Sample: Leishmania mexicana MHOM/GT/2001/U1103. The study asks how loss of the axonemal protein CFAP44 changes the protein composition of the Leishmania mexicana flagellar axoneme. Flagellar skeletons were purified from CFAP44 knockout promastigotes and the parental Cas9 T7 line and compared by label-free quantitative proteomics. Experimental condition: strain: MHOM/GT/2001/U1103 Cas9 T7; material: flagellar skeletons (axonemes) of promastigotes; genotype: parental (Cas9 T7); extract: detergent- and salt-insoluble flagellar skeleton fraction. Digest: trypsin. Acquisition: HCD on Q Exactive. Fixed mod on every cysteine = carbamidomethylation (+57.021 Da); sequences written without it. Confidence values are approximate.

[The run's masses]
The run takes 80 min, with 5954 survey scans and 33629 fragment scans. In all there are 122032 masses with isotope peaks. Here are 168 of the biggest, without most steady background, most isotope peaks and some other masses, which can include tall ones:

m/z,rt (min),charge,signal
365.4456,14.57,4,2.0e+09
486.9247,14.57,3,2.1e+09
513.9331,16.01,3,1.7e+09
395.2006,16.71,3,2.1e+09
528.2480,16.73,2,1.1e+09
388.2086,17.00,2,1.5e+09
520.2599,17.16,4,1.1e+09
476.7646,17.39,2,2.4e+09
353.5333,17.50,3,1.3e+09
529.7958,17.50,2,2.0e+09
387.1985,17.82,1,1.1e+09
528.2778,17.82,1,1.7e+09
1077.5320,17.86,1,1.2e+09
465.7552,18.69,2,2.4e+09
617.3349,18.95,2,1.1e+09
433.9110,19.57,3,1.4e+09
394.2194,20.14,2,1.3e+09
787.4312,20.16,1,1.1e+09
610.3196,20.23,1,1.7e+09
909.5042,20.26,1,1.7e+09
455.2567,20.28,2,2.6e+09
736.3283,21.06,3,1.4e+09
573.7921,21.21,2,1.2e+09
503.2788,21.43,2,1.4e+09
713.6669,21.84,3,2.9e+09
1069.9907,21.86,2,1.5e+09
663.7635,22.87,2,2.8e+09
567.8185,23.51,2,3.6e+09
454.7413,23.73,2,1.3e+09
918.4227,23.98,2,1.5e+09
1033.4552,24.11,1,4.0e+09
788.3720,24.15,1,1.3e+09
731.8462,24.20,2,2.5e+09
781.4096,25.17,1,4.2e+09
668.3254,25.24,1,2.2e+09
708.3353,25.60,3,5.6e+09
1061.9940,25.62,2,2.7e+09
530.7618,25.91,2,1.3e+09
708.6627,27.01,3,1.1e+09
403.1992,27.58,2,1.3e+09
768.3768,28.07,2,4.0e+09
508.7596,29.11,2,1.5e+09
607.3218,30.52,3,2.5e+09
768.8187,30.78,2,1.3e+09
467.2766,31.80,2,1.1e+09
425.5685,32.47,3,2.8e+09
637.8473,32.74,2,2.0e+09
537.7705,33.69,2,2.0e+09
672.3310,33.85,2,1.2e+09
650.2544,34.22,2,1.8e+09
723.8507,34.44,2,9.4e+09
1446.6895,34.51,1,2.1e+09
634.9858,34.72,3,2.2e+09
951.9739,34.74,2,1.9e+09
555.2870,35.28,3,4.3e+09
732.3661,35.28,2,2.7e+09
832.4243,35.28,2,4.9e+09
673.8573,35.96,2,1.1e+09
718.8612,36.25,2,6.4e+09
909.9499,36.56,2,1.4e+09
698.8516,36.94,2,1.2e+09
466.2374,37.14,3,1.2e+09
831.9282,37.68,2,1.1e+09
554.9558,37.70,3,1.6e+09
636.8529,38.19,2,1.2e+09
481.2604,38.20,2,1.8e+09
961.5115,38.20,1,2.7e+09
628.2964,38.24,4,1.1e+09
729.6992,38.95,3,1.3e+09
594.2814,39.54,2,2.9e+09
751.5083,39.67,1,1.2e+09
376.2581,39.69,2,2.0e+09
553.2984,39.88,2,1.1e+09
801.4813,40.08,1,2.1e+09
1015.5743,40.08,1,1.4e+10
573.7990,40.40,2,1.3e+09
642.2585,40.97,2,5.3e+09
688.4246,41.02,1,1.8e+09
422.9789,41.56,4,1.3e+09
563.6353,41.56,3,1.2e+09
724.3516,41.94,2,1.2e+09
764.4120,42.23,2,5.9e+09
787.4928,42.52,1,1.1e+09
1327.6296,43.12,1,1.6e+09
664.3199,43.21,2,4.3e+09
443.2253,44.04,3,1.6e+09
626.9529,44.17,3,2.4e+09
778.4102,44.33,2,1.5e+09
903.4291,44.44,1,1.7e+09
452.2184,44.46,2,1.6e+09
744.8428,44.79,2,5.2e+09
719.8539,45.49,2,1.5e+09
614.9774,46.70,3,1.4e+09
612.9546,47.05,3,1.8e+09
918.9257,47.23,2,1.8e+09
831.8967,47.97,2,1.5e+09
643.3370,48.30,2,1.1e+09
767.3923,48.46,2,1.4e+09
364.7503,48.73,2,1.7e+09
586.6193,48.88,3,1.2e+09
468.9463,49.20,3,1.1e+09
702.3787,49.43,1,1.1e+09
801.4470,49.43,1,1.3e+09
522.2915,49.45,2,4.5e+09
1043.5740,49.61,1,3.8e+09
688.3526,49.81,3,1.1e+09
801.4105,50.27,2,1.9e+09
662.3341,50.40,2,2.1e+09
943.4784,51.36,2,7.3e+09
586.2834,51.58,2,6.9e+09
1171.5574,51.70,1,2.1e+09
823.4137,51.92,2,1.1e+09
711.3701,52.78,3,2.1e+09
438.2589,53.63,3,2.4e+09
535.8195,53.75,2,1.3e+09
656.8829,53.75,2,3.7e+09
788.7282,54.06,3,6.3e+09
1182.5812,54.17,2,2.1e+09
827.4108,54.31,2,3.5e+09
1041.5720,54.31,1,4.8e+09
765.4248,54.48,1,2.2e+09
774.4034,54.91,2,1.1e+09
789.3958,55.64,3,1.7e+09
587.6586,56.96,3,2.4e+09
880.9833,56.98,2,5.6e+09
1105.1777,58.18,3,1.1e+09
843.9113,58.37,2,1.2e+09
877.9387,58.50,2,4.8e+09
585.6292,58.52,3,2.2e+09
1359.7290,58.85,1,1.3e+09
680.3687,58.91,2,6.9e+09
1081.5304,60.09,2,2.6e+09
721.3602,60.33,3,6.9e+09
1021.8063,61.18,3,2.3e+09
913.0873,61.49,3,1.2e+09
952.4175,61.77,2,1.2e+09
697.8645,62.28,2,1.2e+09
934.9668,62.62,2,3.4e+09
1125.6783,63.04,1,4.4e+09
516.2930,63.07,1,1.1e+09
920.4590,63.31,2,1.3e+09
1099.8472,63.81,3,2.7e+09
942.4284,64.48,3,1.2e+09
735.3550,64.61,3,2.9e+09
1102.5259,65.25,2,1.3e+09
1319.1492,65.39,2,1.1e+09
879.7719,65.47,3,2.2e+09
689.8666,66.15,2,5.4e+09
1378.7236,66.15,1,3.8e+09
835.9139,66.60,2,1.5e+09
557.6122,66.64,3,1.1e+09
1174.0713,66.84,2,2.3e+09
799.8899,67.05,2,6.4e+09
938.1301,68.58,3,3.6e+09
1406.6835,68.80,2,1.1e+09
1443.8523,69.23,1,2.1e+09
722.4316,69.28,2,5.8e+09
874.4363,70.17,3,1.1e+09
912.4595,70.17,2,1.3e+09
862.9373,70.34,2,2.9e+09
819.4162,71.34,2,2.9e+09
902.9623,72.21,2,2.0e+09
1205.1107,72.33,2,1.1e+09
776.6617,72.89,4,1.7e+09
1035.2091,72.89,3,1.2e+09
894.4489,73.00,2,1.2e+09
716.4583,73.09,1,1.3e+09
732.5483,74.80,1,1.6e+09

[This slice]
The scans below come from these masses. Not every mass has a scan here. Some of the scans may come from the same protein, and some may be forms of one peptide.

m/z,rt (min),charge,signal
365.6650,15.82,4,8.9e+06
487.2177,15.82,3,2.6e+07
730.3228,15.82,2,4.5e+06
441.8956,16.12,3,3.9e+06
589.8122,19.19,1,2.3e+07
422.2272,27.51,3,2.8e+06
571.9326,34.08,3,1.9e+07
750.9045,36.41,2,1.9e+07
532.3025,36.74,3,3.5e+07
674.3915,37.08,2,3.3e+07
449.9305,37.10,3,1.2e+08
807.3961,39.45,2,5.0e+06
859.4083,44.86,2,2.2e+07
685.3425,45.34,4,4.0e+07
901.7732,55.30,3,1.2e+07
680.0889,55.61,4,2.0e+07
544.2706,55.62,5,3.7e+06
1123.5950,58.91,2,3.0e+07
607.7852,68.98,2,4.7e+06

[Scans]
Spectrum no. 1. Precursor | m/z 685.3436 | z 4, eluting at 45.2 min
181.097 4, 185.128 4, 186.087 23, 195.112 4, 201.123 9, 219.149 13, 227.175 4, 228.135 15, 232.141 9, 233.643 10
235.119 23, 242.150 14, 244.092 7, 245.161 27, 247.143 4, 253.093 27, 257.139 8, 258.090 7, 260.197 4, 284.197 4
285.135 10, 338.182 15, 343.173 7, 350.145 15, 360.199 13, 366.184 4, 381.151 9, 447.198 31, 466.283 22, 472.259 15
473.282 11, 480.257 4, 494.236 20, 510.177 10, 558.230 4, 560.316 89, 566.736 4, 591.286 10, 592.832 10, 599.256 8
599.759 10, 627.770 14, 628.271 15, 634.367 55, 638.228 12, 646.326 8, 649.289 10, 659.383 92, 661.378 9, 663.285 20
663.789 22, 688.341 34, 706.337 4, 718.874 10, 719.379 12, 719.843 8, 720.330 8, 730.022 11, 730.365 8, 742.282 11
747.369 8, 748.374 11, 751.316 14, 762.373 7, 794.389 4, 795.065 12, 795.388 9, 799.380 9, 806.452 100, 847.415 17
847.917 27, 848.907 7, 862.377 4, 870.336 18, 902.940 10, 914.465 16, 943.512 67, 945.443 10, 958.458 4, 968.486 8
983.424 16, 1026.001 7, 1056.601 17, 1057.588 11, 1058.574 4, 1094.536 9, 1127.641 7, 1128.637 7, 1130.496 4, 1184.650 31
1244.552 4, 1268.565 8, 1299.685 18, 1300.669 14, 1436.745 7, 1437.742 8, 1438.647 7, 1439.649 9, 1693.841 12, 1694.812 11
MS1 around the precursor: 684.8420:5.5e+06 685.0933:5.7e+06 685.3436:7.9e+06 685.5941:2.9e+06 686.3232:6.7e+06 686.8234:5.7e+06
Labelled peaks: nothing assigned
Rank 1: unknown

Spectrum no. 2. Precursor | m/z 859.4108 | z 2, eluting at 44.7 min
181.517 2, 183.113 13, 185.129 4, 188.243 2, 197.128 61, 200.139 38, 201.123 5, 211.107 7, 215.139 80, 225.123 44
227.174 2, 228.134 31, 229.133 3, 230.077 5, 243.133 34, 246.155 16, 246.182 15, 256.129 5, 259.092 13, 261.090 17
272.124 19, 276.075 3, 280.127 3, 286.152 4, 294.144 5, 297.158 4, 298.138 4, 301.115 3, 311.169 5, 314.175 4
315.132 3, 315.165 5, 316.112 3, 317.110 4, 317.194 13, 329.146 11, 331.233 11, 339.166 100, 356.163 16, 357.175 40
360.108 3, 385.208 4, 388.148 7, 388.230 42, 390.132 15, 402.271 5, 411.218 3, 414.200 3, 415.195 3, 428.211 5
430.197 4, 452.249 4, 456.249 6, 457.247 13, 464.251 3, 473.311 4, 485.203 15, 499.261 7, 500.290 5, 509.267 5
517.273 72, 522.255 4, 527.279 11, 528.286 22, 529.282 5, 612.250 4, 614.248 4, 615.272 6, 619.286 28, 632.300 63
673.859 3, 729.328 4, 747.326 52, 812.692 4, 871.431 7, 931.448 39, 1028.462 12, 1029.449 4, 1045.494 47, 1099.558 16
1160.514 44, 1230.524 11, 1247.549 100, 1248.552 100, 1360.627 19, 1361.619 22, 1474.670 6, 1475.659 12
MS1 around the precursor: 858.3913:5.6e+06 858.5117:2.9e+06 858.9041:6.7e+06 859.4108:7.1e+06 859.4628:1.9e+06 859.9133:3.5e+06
Labelled peaks:
- y2, 246.155
- y3, 317.194
- y4, 388.230
- y5, 517.273
- y6, 632.300
- y7, 747.326
- y9, 931.448
- y10, 1045.494
- y11, 1160.514
- y12, 1247.549
- y13, 1360.627
- y14, 1474.670
- b2, 243.133
- b3, 357.175
- y2-NH3, 229.133
- y5-H2O, 499.261
- y6-NH3, 615.272
- y10-NH3, 1028.462
- y12-NH3, 1230.524
- b2-H2O, 225.123
- b3-H2O, 339.166
- b4-H2O, 452.249
- a2, 215.139
- int(LS-H2O), 183.113
- int(AL), 185.129
- int(IN-CO), 200.139
- int(LS), 201.123
- int(IN), 228.134
- int(DN), 230.077
- int(EAA), 272.124
- int(NLS-H2O), 297.158
- int(DNA), 301.115
- int(NLS), 315.165
- int(DEA), 316.112
- int(SDN), 317.110
- int(SDNA), 388.148
- int(DNAL), 414.200
- y12 isotope, 1248.552
- y13 isotope, 1361.619
Rank 1: EINLSDNALDDEAAAR isolated at M+1
Chance of being right: 0.90
Close rivals: -

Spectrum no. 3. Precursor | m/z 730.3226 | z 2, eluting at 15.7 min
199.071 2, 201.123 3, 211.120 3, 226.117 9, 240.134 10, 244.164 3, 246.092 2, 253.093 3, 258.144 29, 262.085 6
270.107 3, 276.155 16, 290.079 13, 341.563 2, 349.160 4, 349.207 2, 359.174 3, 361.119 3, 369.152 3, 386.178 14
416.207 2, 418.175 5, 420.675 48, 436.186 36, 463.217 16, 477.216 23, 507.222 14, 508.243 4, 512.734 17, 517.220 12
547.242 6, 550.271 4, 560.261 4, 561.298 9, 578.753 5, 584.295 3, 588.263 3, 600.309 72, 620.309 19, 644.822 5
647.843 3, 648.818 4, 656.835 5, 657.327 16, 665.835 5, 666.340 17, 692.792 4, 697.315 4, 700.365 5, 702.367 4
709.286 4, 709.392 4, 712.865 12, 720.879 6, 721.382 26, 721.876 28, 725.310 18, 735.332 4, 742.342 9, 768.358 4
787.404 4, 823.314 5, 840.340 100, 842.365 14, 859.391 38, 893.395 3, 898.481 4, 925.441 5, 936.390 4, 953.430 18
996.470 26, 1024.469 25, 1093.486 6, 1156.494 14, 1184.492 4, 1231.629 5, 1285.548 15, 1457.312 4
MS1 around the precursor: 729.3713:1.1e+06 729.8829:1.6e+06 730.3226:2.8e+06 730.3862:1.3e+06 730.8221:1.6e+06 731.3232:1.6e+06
Labelled peaks:
- y2, 276.155
- y3, 436.186
- y4, 507.222
- y5, 620.309
- y6, 735.332
- y9++, 550.271
- b2, 246.092
- b3, 361.119
- b4, 517.220
- b5, 588.263
- b6, 725.310
- b7, 840.340
- b7++, 420.675
- b8, 953.430
- b8++, 477.216
- b9, 1024.469
- b9++, 512.734
- b10, 1184.492
- y2-H2O, 258.144
- y3-H2O, 418.175
- y8-H2O++, 463.217
- b7-NH3, 823.314
- b8-NH3, 936.390
- a5, 560.261
- a6, 697.315
- a9, 996.470
- a10, 1156.494
- int(HD), 253.093
- int(CE-CO), 262.085
- int(CE), 290.079
- int(NDR), 386.178
Rank 1: MNDRAHDLACEK
Chance of being right: 0.99
Close rivals: -
From: Calpain-like cysteine peptidase (LMXM_27_0490, E9AYV1)

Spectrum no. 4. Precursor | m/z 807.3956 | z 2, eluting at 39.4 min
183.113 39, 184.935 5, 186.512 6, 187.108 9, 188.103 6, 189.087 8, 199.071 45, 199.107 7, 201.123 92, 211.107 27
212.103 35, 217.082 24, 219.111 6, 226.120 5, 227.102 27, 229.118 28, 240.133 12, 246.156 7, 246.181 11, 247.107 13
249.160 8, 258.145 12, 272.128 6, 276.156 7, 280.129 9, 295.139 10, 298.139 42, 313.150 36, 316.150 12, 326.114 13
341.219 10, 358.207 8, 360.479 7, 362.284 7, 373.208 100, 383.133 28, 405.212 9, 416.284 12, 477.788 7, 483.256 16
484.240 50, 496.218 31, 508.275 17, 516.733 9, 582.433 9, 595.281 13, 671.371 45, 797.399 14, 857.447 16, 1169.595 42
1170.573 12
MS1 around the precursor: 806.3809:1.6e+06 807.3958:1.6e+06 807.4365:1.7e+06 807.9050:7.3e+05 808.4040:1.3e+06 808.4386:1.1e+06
Labelled peaks:
- y2, 276.156
- y3, 373.208
- y6, 671.371
- y7, 857.447
- y10, 1169.595
- b2, 229.118
- b3, 316.150
- y2-H2O, 258.145
- y4-H2O, 483.256
- y4-NH3, 484.240
- b2-H2O, 211.107
- b3-H2O, 298.139
- a2, 201.123
- int(VS), 187.108
- int(SE-CO), 189.087
- int(SE-H2O), 199.071
- int(EP-CO), 199.107
- int(PN), 212.103
- int(SE), 217.082
- int(QP), 226.120
- int(EP), 227.102
- int(PNT-H2O), 295.139
- int(PNT), 313.150
Rank 1: EVSEPNTWAVQPEK
Chance of being right: 0.99
Close rivals: -
From: Rac serine-threonine kinase (LMXM_29_0800, E9B0K7)

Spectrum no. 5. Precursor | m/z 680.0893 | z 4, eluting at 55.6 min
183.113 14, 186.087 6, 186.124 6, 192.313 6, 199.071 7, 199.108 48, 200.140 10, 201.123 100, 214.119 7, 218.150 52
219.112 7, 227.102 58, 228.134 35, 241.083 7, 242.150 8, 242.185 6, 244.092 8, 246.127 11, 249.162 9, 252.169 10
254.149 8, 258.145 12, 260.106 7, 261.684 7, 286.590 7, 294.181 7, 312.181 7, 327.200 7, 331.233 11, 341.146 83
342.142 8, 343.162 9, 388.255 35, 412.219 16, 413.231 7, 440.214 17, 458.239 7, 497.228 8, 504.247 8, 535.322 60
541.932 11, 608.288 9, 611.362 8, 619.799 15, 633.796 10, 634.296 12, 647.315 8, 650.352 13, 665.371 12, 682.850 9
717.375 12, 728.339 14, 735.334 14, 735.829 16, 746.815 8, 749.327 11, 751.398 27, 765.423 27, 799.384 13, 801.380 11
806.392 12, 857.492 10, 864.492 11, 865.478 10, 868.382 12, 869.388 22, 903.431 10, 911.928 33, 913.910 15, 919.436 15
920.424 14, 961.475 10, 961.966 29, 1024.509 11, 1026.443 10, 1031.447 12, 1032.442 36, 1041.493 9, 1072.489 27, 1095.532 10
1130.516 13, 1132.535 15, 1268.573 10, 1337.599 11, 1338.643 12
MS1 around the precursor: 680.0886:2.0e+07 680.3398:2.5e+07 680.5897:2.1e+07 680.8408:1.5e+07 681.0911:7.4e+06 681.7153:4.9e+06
Labelled peaks:
- y2, 218.150
- y3, 331.233
- y4, 388.255
- y5, 535.322
- y6, 650.352
- y7, 751.398
- y8, 864.492
- y9, 1024.509
- y10, 1095.532
- y16++, 911.928
- y16+++, 608.288
- y17++, 961.475
- y20++, 1132.535
- b19+++, 728.339
- y2-H2O, 200.140
- y9-NH3++, 504.247
- a2, 201.123
- int(GLA), 242.150
- int(PEN), 341.146
- int(ENV), 343.162
- int(PENV), 440.214
Rank 1: DLKPENVVFDRDGHACLTDFGLAK
Chance of being right: 0.99
Close rivals: -
From: Rac serine-threonine kinase (LMXM_29_0800, E9B0K7)
Likely co-fragmented peptide: INVYFDESTGGR [z=2] - b2 228.134, b3 327.200, y8 868.382, y9 1031.447, y10 1130.516

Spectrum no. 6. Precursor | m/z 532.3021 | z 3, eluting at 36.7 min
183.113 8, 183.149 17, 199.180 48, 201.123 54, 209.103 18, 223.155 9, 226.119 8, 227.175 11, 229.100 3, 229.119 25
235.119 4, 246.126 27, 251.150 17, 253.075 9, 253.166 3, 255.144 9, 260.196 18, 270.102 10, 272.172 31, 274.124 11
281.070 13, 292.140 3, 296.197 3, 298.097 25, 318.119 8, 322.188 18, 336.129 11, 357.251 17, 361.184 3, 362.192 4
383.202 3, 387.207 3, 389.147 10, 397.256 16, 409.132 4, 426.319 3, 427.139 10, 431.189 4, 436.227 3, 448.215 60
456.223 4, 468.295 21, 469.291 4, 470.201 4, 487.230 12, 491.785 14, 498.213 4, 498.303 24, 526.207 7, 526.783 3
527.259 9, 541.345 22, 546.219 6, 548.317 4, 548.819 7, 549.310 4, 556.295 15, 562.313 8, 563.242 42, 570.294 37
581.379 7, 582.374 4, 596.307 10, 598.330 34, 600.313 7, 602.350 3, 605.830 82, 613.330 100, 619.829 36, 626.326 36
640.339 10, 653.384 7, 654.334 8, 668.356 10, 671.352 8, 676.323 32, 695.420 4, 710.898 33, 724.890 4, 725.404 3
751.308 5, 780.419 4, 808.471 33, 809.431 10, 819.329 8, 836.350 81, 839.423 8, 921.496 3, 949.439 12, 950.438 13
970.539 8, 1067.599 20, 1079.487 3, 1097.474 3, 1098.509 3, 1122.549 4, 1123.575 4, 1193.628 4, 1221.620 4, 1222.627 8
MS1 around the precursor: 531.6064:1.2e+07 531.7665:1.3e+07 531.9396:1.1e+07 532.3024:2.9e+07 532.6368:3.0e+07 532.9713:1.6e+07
Labelled peaks:
- y2, 260.196
- y3, 357.251
- y9++, 491.785
- b2, 229.119
- b4, 498.303
- b5, 613.330
- b7, 839.423
- b9++, 526.783
- b10++, 570.294
- b11++, 619.829
- b12++, 668.356
- b13++, 724.890
- b5-NH3, 596.307
- b10-NH3, 1122.549
- b11-NH3, 1221.620
- a2, 201.123
- int(PER), 383.202
- int(PERGS), 527.259
- int(PERGSV), 626.326
Rank 1: DLLRDPERGSVPLK
Chance of being right: 0.99
Close rivals: -
From: Calpain-like cysteine peptidase (LMXM_27_0490, E9AYV1)

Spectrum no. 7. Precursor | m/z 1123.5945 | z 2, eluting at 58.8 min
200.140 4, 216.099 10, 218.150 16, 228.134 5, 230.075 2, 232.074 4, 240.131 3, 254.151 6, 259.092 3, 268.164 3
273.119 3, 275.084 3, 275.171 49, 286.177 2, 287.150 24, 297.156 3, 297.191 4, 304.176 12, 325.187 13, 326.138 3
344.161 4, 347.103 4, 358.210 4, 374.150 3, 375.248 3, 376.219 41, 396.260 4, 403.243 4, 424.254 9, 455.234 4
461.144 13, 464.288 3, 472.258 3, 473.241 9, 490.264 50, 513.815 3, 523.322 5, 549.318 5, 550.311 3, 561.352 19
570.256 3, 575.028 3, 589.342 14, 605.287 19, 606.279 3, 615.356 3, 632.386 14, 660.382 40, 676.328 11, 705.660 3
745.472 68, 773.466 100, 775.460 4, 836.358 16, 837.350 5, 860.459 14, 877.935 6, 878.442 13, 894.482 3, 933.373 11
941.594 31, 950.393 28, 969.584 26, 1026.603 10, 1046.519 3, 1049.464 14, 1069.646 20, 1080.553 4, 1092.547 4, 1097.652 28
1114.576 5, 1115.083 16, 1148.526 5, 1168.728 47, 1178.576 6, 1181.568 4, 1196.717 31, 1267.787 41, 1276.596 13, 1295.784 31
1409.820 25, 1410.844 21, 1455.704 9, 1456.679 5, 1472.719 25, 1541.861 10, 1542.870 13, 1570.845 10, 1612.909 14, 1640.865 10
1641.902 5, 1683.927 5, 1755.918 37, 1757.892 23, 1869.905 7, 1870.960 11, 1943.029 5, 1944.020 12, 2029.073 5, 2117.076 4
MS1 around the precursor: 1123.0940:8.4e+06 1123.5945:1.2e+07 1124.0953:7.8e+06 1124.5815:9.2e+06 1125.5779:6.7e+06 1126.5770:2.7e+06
Labelled peaks:
- y2, 218.150
- y3, 275.171
- y4, 376.219
- y5, 490.264
- y6, 605.287
- y7, 676.328
- y8, 836.358
- y9, 950.393
- y10, 1049.464
- y11, 1148.526
- y13, 1276.596
- y15, 1472.719
- y18++, 878.442
- b2, 304.176
- b3, 403.243
- b5, 589.342
- b6, 660.382
- b7, 773.466
- b9, 969.584
- b10, 1026.603
- b11, 1097.652
- b11++, 549.318
- b12, 1196.717
- b13, 1295.784
- b14, 1409.820
- b16, 1640.865
- b17, 1755.918
- y2-H2O, 200.140
- y4-H2O, 358.210
- y5-NH3, 473.241
- y9-NH3, 933.373
- y15-NH3, 1455.704
- b2-NH3, 287.150
- b4-H2O, 472.258
- a3, 375.248
- a5, 561.352
- a6, 632.386
- a7, 745.472
- a9, 941.594
- a11, 1069.646
- a13, 1267.787
- p-NH3++, 1114.576
- int(NT), 216.099
- int(VGA), 228.134
- int(DN), 230.075
- int(CA), 232.074
- int(PVG), 254.151
- int(VSV-H2O), 268.164
- int(NTG), 273.119
- int(VSV), 286.177
- int(PVGA), 325.187
- int(CAD), 347.103
- int(VNC), 374.150
- int(PVGAV), 424.254
- int(NCAD), 461.144
- int(PVGAVV), 523.322
- p-NH3++ isotope, 1115.083
Rank 1: FRVSVALPVGAVVNCADNTGAK isolated at M+1
Chance of being right: 0.90
Close rivals: -
From: Putative 60S ribosomal protein L23 (LMXM_34_3790, E9B6Q7)

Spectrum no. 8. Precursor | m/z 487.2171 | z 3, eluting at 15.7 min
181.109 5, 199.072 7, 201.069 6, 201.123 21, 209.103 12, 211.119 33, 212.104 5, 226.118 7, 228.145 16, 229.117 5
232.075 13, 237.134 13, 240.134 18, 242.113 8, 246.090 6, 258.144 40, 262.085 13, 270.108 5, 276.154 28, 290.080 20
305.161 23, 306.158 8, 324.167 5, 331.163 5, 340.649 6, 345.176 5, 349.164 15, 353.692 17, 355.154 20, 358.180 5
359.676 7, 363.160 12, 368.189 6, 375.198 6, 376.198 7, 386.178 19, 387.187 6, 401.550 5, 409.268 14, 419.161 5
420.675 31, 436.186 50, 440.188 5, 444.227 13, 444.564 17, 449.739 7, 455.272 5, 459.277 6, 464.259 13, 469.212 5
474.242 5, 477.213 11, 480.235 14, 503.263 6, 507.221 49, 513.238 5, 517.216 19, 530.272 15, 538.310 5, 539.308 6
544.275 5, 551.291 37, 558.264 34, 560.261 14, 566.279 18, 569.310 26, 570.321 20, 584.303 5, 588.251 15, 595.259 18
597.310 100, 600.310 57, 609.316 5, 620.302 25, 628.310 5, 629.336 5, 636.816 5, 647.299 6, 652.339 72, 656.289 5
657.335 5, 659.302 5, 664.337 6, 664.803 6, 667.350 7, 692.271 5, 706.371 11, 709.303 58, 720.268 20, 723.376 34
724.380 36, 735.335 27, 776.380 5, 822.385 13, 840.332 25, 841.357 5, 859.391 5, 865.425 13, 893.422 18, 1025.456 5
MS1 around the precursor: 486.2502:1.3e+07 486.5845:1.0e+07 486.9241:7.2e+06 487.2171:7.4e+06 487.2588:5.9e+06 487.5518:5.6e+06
The same neutral mass as scan 3, in a different charge state and at about the same time. The peaks in common include that scan's b7, b7++, b8++, y2, y3, y4, y5 and y6.
Labelled peaks:
- y2, 276.154
- y3, 436.186
- y4, 507.221
- y5, 620.302
- y6, 735.335
- y11++, 664.803
- b2, 246.090
- b4, 517.216
- b5, 588.251
- b6++, 363.160
- b7, 840.332
- b7++, 420.675
- b8++, 477.213
- y2-H2O, 258.144
- y3-NH3, 419.161
- y11-NH3++, 656.289
- a5, 560.261
- int(NDR), 386.178
Rank 1: MNDRAHDLACEK
Chance of being right: 0.99
Close rivals: -
From: Calpain-like cysteine peptidase (LMXM_27_0490, E9AYV1)
Likely co-fragmented peptide: ARPASNHATSAAFR [z=3] - b2 228.145, y4 464.259, y5 551.291, b6 597.310, y6 652.339, y7 723.376

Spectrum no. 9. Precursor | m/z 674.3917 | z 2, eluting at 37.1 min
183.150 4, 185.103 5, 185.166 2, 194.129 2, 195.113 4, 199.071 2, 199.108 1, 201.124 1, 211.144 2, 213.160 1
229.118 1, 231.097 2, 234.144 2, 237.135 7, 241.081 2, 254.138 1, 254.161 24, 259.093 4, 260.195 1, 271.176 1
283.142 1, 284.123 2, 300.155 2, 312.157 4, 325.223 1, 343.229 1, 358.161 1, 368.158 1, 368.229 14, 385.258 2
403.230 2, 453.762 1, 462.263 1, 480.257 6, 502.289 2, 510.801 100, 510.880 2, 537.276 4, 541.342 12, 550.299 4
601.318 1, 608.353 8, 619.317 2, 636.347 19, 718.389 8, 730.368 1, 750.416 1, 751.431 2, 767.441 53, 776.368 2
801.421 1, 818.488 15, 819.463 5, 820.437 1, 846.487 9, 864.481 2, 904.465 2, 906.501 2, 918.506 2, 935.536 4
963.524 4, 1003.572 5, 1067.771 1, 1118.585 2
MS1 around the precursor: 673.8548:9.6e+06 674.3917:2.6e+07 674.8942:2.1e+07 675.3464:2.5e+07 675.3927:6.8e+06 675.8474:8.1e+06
Labelled peaks:
- y3, 385.258
- y5, 541.342
- y7, 767.441
- y9++, 510.801
- b2, 213.160
- b9, 963.524
- y2-NH3, 271.176
- y3-NH3, 368.229
- y7-NH3, 750.416
- y8-NH3++, 453.762
- y9-NH3, 1003.572
- y9-NH3++, 502.289
- a2, 185.166
- a9, 935.536
- int(PL-CO), 183.150
- int(LD-CO), 201.124
- int(PL), 211.144
- int(LD), 229.118
- int(PR), 254.161
- int(PEG), 284.123
- int(PRPE), 480.257
- int(PRPEG), 537.276
- int(PRPEGV), 636.347
Rank 1: VLDPRPEGVPLR
Chance of being right: 0.90
Close rivals: -
From: Calpain-like cysteine peptidase (LMXM_27_0490, E9AYV1)

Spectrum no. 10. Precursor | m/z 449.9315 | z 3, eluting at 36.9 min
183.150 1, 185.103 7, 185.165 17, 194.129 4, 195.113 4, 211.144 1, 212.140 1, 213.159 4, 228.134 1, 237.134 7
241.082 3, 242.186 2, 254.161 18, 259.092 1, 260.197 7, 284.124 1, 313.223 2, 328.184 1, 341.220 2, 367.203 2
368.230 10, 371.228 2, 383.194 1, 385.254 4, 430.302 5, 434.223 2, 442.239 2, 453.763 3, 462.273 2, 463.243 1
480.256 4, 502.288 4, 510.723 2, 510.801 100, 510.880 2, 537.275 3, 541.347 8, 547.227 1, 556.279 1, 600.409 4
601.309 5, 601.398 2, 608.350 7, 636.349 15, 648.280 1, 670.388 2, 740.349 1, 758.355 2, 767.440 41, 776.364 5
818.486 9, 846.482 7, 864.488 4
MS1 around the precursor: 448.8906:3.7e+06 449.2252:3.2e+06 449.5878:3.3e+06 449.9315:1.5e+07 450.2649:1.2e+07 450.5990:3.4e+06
Same neutral mass as scan 9, in a different charge state and at about the same time. Shared peaks include scan 9's b2, y3, y5, y7 and y9++.
Labelled peaks:
- y3, 385.254
- y5, 541.347
- y6, 670.388
- y7, 767.440
- y8++, 462.273
- y9++, 510.801
- b2, 213.159
- b3, 328.184
- y3-NH3, 368.230
- y8-NH3++, 453.763
- y9-NH3++, 502.288
- a2, 185.165
- int(PL-CO), 183.150
- int(PL), 211.144
- int(PR), 254.161
- int(PEG), 284.124
- int(PEGV), 383.194
- int(PRPE), 480.256
- int(PRPEG), 537.275
- int(PRPEGV), 636.349
Rank 1: VLDPRPEGVPLR
Chance of being right: 0.99
Close rivals: -
From: Calpain-like cysteine peptidase (LMXM_27_0490, E9AYV1)

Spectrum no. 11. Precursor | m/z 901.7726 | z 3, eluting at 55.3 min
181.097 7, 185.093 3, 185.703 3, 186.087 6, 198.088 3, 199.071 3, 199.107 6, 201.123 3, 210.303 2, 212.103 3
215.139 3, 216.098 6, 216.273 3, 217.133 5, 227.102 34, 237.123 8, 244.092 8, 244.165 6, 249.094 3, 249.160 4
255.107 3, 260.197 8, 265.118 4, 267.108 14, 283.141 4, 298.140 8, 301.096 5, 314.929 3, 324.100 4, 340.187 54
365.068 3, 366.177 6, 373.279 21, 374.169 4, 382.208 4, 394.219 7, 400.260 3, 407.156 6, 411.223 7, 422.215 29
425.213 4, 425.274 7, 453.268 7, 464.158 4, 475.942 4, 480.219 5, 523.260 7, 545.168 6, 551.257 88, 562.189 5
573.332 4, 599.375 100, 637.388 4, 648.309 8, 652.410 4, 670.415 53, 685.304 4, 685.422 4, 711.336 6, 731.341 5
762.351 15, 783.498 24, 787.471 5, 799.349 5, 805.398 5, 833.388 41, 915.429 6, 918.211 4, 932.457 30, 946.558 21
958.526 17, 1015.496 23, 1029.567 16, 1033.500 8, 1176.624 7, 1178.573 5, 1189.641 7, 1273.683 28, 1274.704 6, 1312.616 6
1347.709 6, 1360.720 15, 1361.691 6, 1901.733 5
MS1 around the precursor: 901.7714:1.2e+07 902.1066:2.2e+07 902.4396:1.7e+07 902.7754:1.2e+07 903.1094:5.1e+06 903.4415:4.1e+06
Labelled peaks:
- y2, 260.197
- y3, 373.279
- y5, 599.375
- y6, 670.415
- y7, 783.498
- y8, 946.558
- y10, 1189.641
- y12, 1347.709
- b2, 186.087
- b4, 422.215
- b5, 551.257
- b6, 648.309
- b7, 762.351
- b8, 833.388
- b9, 932.457
- b10, 1033.500
- y6-H2O, 652.410
- y11-NH3, 1273.683
- b9-NH3, 915.429
- b10-H2O, 1015.496
- b11-H2O, 1178.573
- a4, 394.219
- a5, 523.260
- a8, 805.398
- int(TN-H2O), 198.088
- int(EP-CO), 199.107
- int(VT), 201.123
- int(PN), 212.103
- int(TN), 216.098
- int(EP), 227.102
- int(TY-CO), 237.123
- int(NE), 244.092
- int(TY), 265.118
- int(HE), 267.108
- int(PNA), 283.141
- int(APE), 298.140
- int(YC), 324.100
- int(PEL), 340.187
- int(VHE), 366.177
- int(PNAV), 382.208
- int(NEY), 407.156
- int(LAPE), 411.223
- int(PELL), 453.268
- int(NVHE), 480.219
Rank 1: ANVHEPNAVTYCGTNEYLAPELLK
Chance of being right: 0.99
Close rivals: -
From: Rac serine-threonine kinase (LMXM_29_0800, E9B0K7)

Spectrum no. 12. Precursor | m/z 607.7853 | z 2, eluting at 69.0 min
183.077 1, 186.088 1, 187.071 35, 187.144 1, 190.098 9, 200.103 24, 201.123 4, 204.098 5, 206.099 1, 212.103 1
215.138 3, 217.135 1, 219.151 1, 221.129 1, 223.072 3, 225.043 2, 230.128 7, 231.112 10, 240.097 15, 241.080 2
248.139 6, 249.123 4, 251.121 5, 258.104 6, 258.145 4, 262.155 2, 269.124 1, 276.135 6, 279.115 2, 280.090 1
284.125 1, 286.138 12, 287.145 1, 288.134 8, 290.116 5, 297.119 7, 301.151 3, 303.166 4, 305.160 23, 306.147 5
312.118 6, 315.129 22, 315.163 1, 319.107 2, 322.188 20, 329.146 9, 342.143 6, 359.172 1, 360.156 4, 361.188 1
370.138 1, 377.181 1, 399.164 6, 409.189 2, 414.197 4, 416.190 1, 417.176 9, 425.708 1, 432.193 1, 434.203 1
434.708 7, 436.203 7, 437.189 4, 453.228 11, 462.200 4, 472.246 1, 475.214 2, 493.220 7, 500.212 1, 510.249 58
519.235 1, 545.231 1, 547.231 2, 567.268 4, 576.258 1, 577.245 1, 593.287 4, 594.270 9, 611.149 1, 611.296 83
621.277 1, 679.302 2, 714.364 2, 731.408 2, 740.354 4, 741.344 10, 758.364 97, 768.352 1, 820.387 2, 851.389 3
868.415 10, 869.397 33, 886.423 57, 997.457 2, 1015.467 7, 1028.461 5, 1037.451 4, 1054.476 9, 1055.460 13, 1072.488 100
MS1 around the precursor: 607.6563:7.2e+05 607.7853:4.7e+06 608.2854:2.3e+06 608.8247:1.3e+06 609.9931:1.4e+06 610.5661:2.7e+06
Labelled peaks: nothing assigned
Rank 1: no peptide assigned

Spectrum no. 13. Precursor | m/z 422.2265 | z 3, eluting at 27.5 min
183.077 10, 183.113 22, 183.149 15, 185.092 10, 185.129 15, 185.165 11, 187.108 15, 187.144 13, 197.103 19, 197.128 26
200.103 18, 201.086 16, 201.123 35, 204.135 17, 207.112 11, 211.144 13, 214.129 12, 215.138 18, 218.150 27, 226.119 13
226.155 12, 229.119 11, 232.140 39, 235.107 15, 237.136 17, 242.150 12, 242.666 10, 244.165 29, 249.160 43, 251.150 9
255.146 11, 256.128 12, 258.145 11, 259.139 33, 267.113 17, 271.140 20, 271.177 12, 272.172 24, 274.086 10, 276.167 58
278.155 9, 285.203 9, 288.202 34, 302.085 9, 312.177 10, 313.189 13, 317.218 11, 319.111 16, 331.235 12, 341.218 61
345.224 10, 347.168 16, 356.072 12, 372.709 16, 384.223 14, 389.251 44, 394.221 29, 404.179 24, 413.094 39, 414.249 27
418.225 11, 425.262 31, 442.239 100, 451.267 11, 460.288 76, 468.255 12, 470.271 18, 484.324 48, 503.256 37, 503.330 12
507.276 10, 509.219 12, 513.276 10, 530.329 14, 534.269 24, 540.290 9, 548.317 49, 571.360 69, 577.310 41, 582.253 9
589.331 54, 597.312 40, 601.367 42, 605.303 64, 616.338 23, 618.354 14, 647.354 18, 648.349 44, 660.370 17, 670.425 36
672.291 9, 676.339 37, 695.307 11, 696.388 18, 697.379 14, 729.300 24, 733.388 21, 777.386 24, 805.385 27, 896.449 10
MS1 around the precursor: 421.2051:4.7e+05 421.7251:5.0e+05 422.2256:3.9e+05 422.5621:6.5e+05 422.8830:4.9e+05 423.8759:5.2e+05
Labelled peaks:
- y2, 276.167
- y3, 389.251
- y4, 460.288
- y5, 589.331
- y6, 660.370
- b2, 214.129
- b4, 442.239
- b5, 605.303
- b6, 676.339
- b7, 805.385
- y2-NH3, 259.139
- b2-NH3, 197.103
- a3, 285.203
- a4, 414.249
- a5, 577.310
- a6, 648.349
- a7, 777.386
Rank 1: GRVEYAEAITR
Chance of being right: 0.99
Close rivals: -
From: Uncharacterized protein (LMXM_28_2830, E9B0A5)

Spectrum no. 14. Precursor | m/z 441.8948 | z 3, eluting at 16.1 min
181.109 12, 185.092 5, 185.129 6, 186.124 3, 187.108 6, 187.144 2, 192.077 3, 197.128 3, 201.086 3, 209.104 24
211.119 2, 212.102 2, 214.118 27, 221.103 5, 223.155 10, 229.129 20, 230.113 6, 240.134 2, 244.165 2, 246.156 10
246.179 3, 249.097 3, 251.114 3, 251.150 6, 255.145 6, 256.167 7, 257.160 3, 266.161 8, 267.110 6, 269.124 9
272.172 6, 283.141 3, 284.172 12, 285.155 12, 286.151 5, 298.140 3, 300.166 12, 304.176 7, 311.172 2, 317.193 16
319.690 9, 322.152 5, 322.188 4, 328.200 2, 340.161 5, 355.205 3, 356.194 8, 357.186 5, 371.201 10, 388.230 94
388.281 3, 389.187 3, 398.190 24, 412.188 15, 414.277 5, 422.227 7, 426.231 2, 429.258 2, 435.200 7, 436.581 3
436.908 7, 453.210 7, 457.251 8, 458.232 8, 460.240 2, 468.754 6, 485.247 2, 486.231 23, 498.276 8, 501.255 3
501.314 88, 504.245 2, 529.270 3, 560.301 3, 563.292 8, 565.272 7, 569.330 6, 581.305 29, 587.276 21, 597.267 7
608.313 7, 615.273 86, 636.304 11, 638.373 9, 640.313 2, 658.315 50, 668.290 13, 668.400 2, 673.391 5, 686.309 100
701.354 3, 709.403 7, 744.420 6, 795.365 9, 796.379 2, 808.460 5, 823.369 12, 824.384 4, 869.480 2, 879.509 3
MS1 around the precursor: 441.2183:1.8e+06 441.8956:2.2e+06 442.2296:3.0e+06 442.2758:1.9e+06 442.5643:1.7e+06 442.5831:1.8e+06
Labelled peaks:
- y2, 246.156
- y3, 317.193
- y4, 388.230
- y5, 501.314
- y6, 638.373
- y6++, 319.690
- y7, 709.403
- y7++, 355.205
- b2, 286.151
- b3, 357.186
- b4, 486.231
- b5, 615.273
- b6, 686.309
- b7, 823.369
- b7++, 412.188
- b9++, 504.245
- y2-NH3, 229.129
- y3-NH3, 300.166
- y4-NH3, 371.201
- b2-NH3, 269.124
- b3-NH3, 340.161
- b5-H2O, 597.267
- a4, 458.232
- a5, 587.276
- a6, 658.315
- int(AH-CO), 181.109
- int(LA), 185.129
- int(AE), 201.086
- int(AH), 209.104
- int(AAA), 214.118
- int(HL-CO), 223.155
- int(HL), 251.150
- int(LAA), 256.167
- int(AHL), 322.188
Rank 1: ERAEEAHLAAAR
Chance of being right: 0.90
Close rivals: -
From: Uncharacterized protein (LMXM_28_2830, E9B0A5)

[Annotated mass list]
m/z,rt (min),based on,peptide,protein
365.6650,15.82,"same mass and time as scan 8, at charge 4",MNDRAHDLACEK,Calpain-like cysteine peptidase (E9AYV1)
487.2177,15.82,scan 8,MNDRAHDLACEK,Calpain-like cysteine peptidase (E9AYV1)
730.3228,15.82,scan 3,MNDRAHDLACEK,Calpain-like cysteine peptidase (E9AYV1)
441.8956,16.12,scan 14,ERAEEAHLAAAR,Uncharacterized protein (E9B0A5)
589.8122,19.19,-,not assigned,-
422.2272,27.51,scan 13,GRVEYAEAITR,Uncharacterized protein (E9B0A5)
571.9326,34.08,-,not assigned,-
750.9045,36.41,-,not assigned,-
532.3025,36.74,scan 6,DLLRDPERGSVPLK,Calpain-like cysteine peptidase (E9AYV1)
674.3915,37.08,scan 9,VLDPRPEGVPLR,Calpain-like cysteine peptidase (E9AYV1)
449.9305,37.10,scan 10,VLDPRPEGVPLR,Calpain-like cysteine peptidase (E9AYV1)
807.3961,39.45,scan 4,EVSEPNTWAVQPEK,Rac serine-threonine kinase (E9B0K7)
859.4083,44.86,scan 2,EINLSDNALDDEAAAR isolated at M+1,-
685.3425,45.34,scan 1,not assigned,-
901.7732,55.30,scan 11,ANVHEPNAVTYCGTNEYLAPELLK,Rac serine-threonine kinase (E9B0K7)
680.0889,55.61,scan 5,DLKPENVVFDRDGHACLTDFGLAK,Rac serine-threonine kinase (E9B0K7)
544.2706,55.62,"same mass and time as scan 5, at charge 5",DLKPENVVFDRDGHACLTDFGLAK,Rac serine-threonine kinase (E9B0K7)
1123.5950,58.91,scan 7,FRVSVALPVGAVVNCADNTGAK isolated at M+1,Putative 60S ribosomal protein L23 (E9B6Q7)
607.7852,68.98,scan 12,not assigned,-

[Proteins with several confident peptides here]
- Scans 3, 6, 8, 9 and 10: 3 peptides of Calpain-like cysteine peptidase (LMXM_27_0490, E9AYV1). These scans cover residues 1999-2010, 2048-2059 and 2097-2110 of its 2355 residues.
- Scans 4, 5 and 11: 3 peptides of Rac serine-threonine kinase (LMXM_29_0800, E9B0K7). These scans cover residues 54-67 and 228-275 of its 510 residues.
- Scans 13 and 14: 2 peptides of Uncharacterized protein (LMXM_28_2830, E9B0A5). These scans cover residues 744-755 and 922-932 of its 944 residues.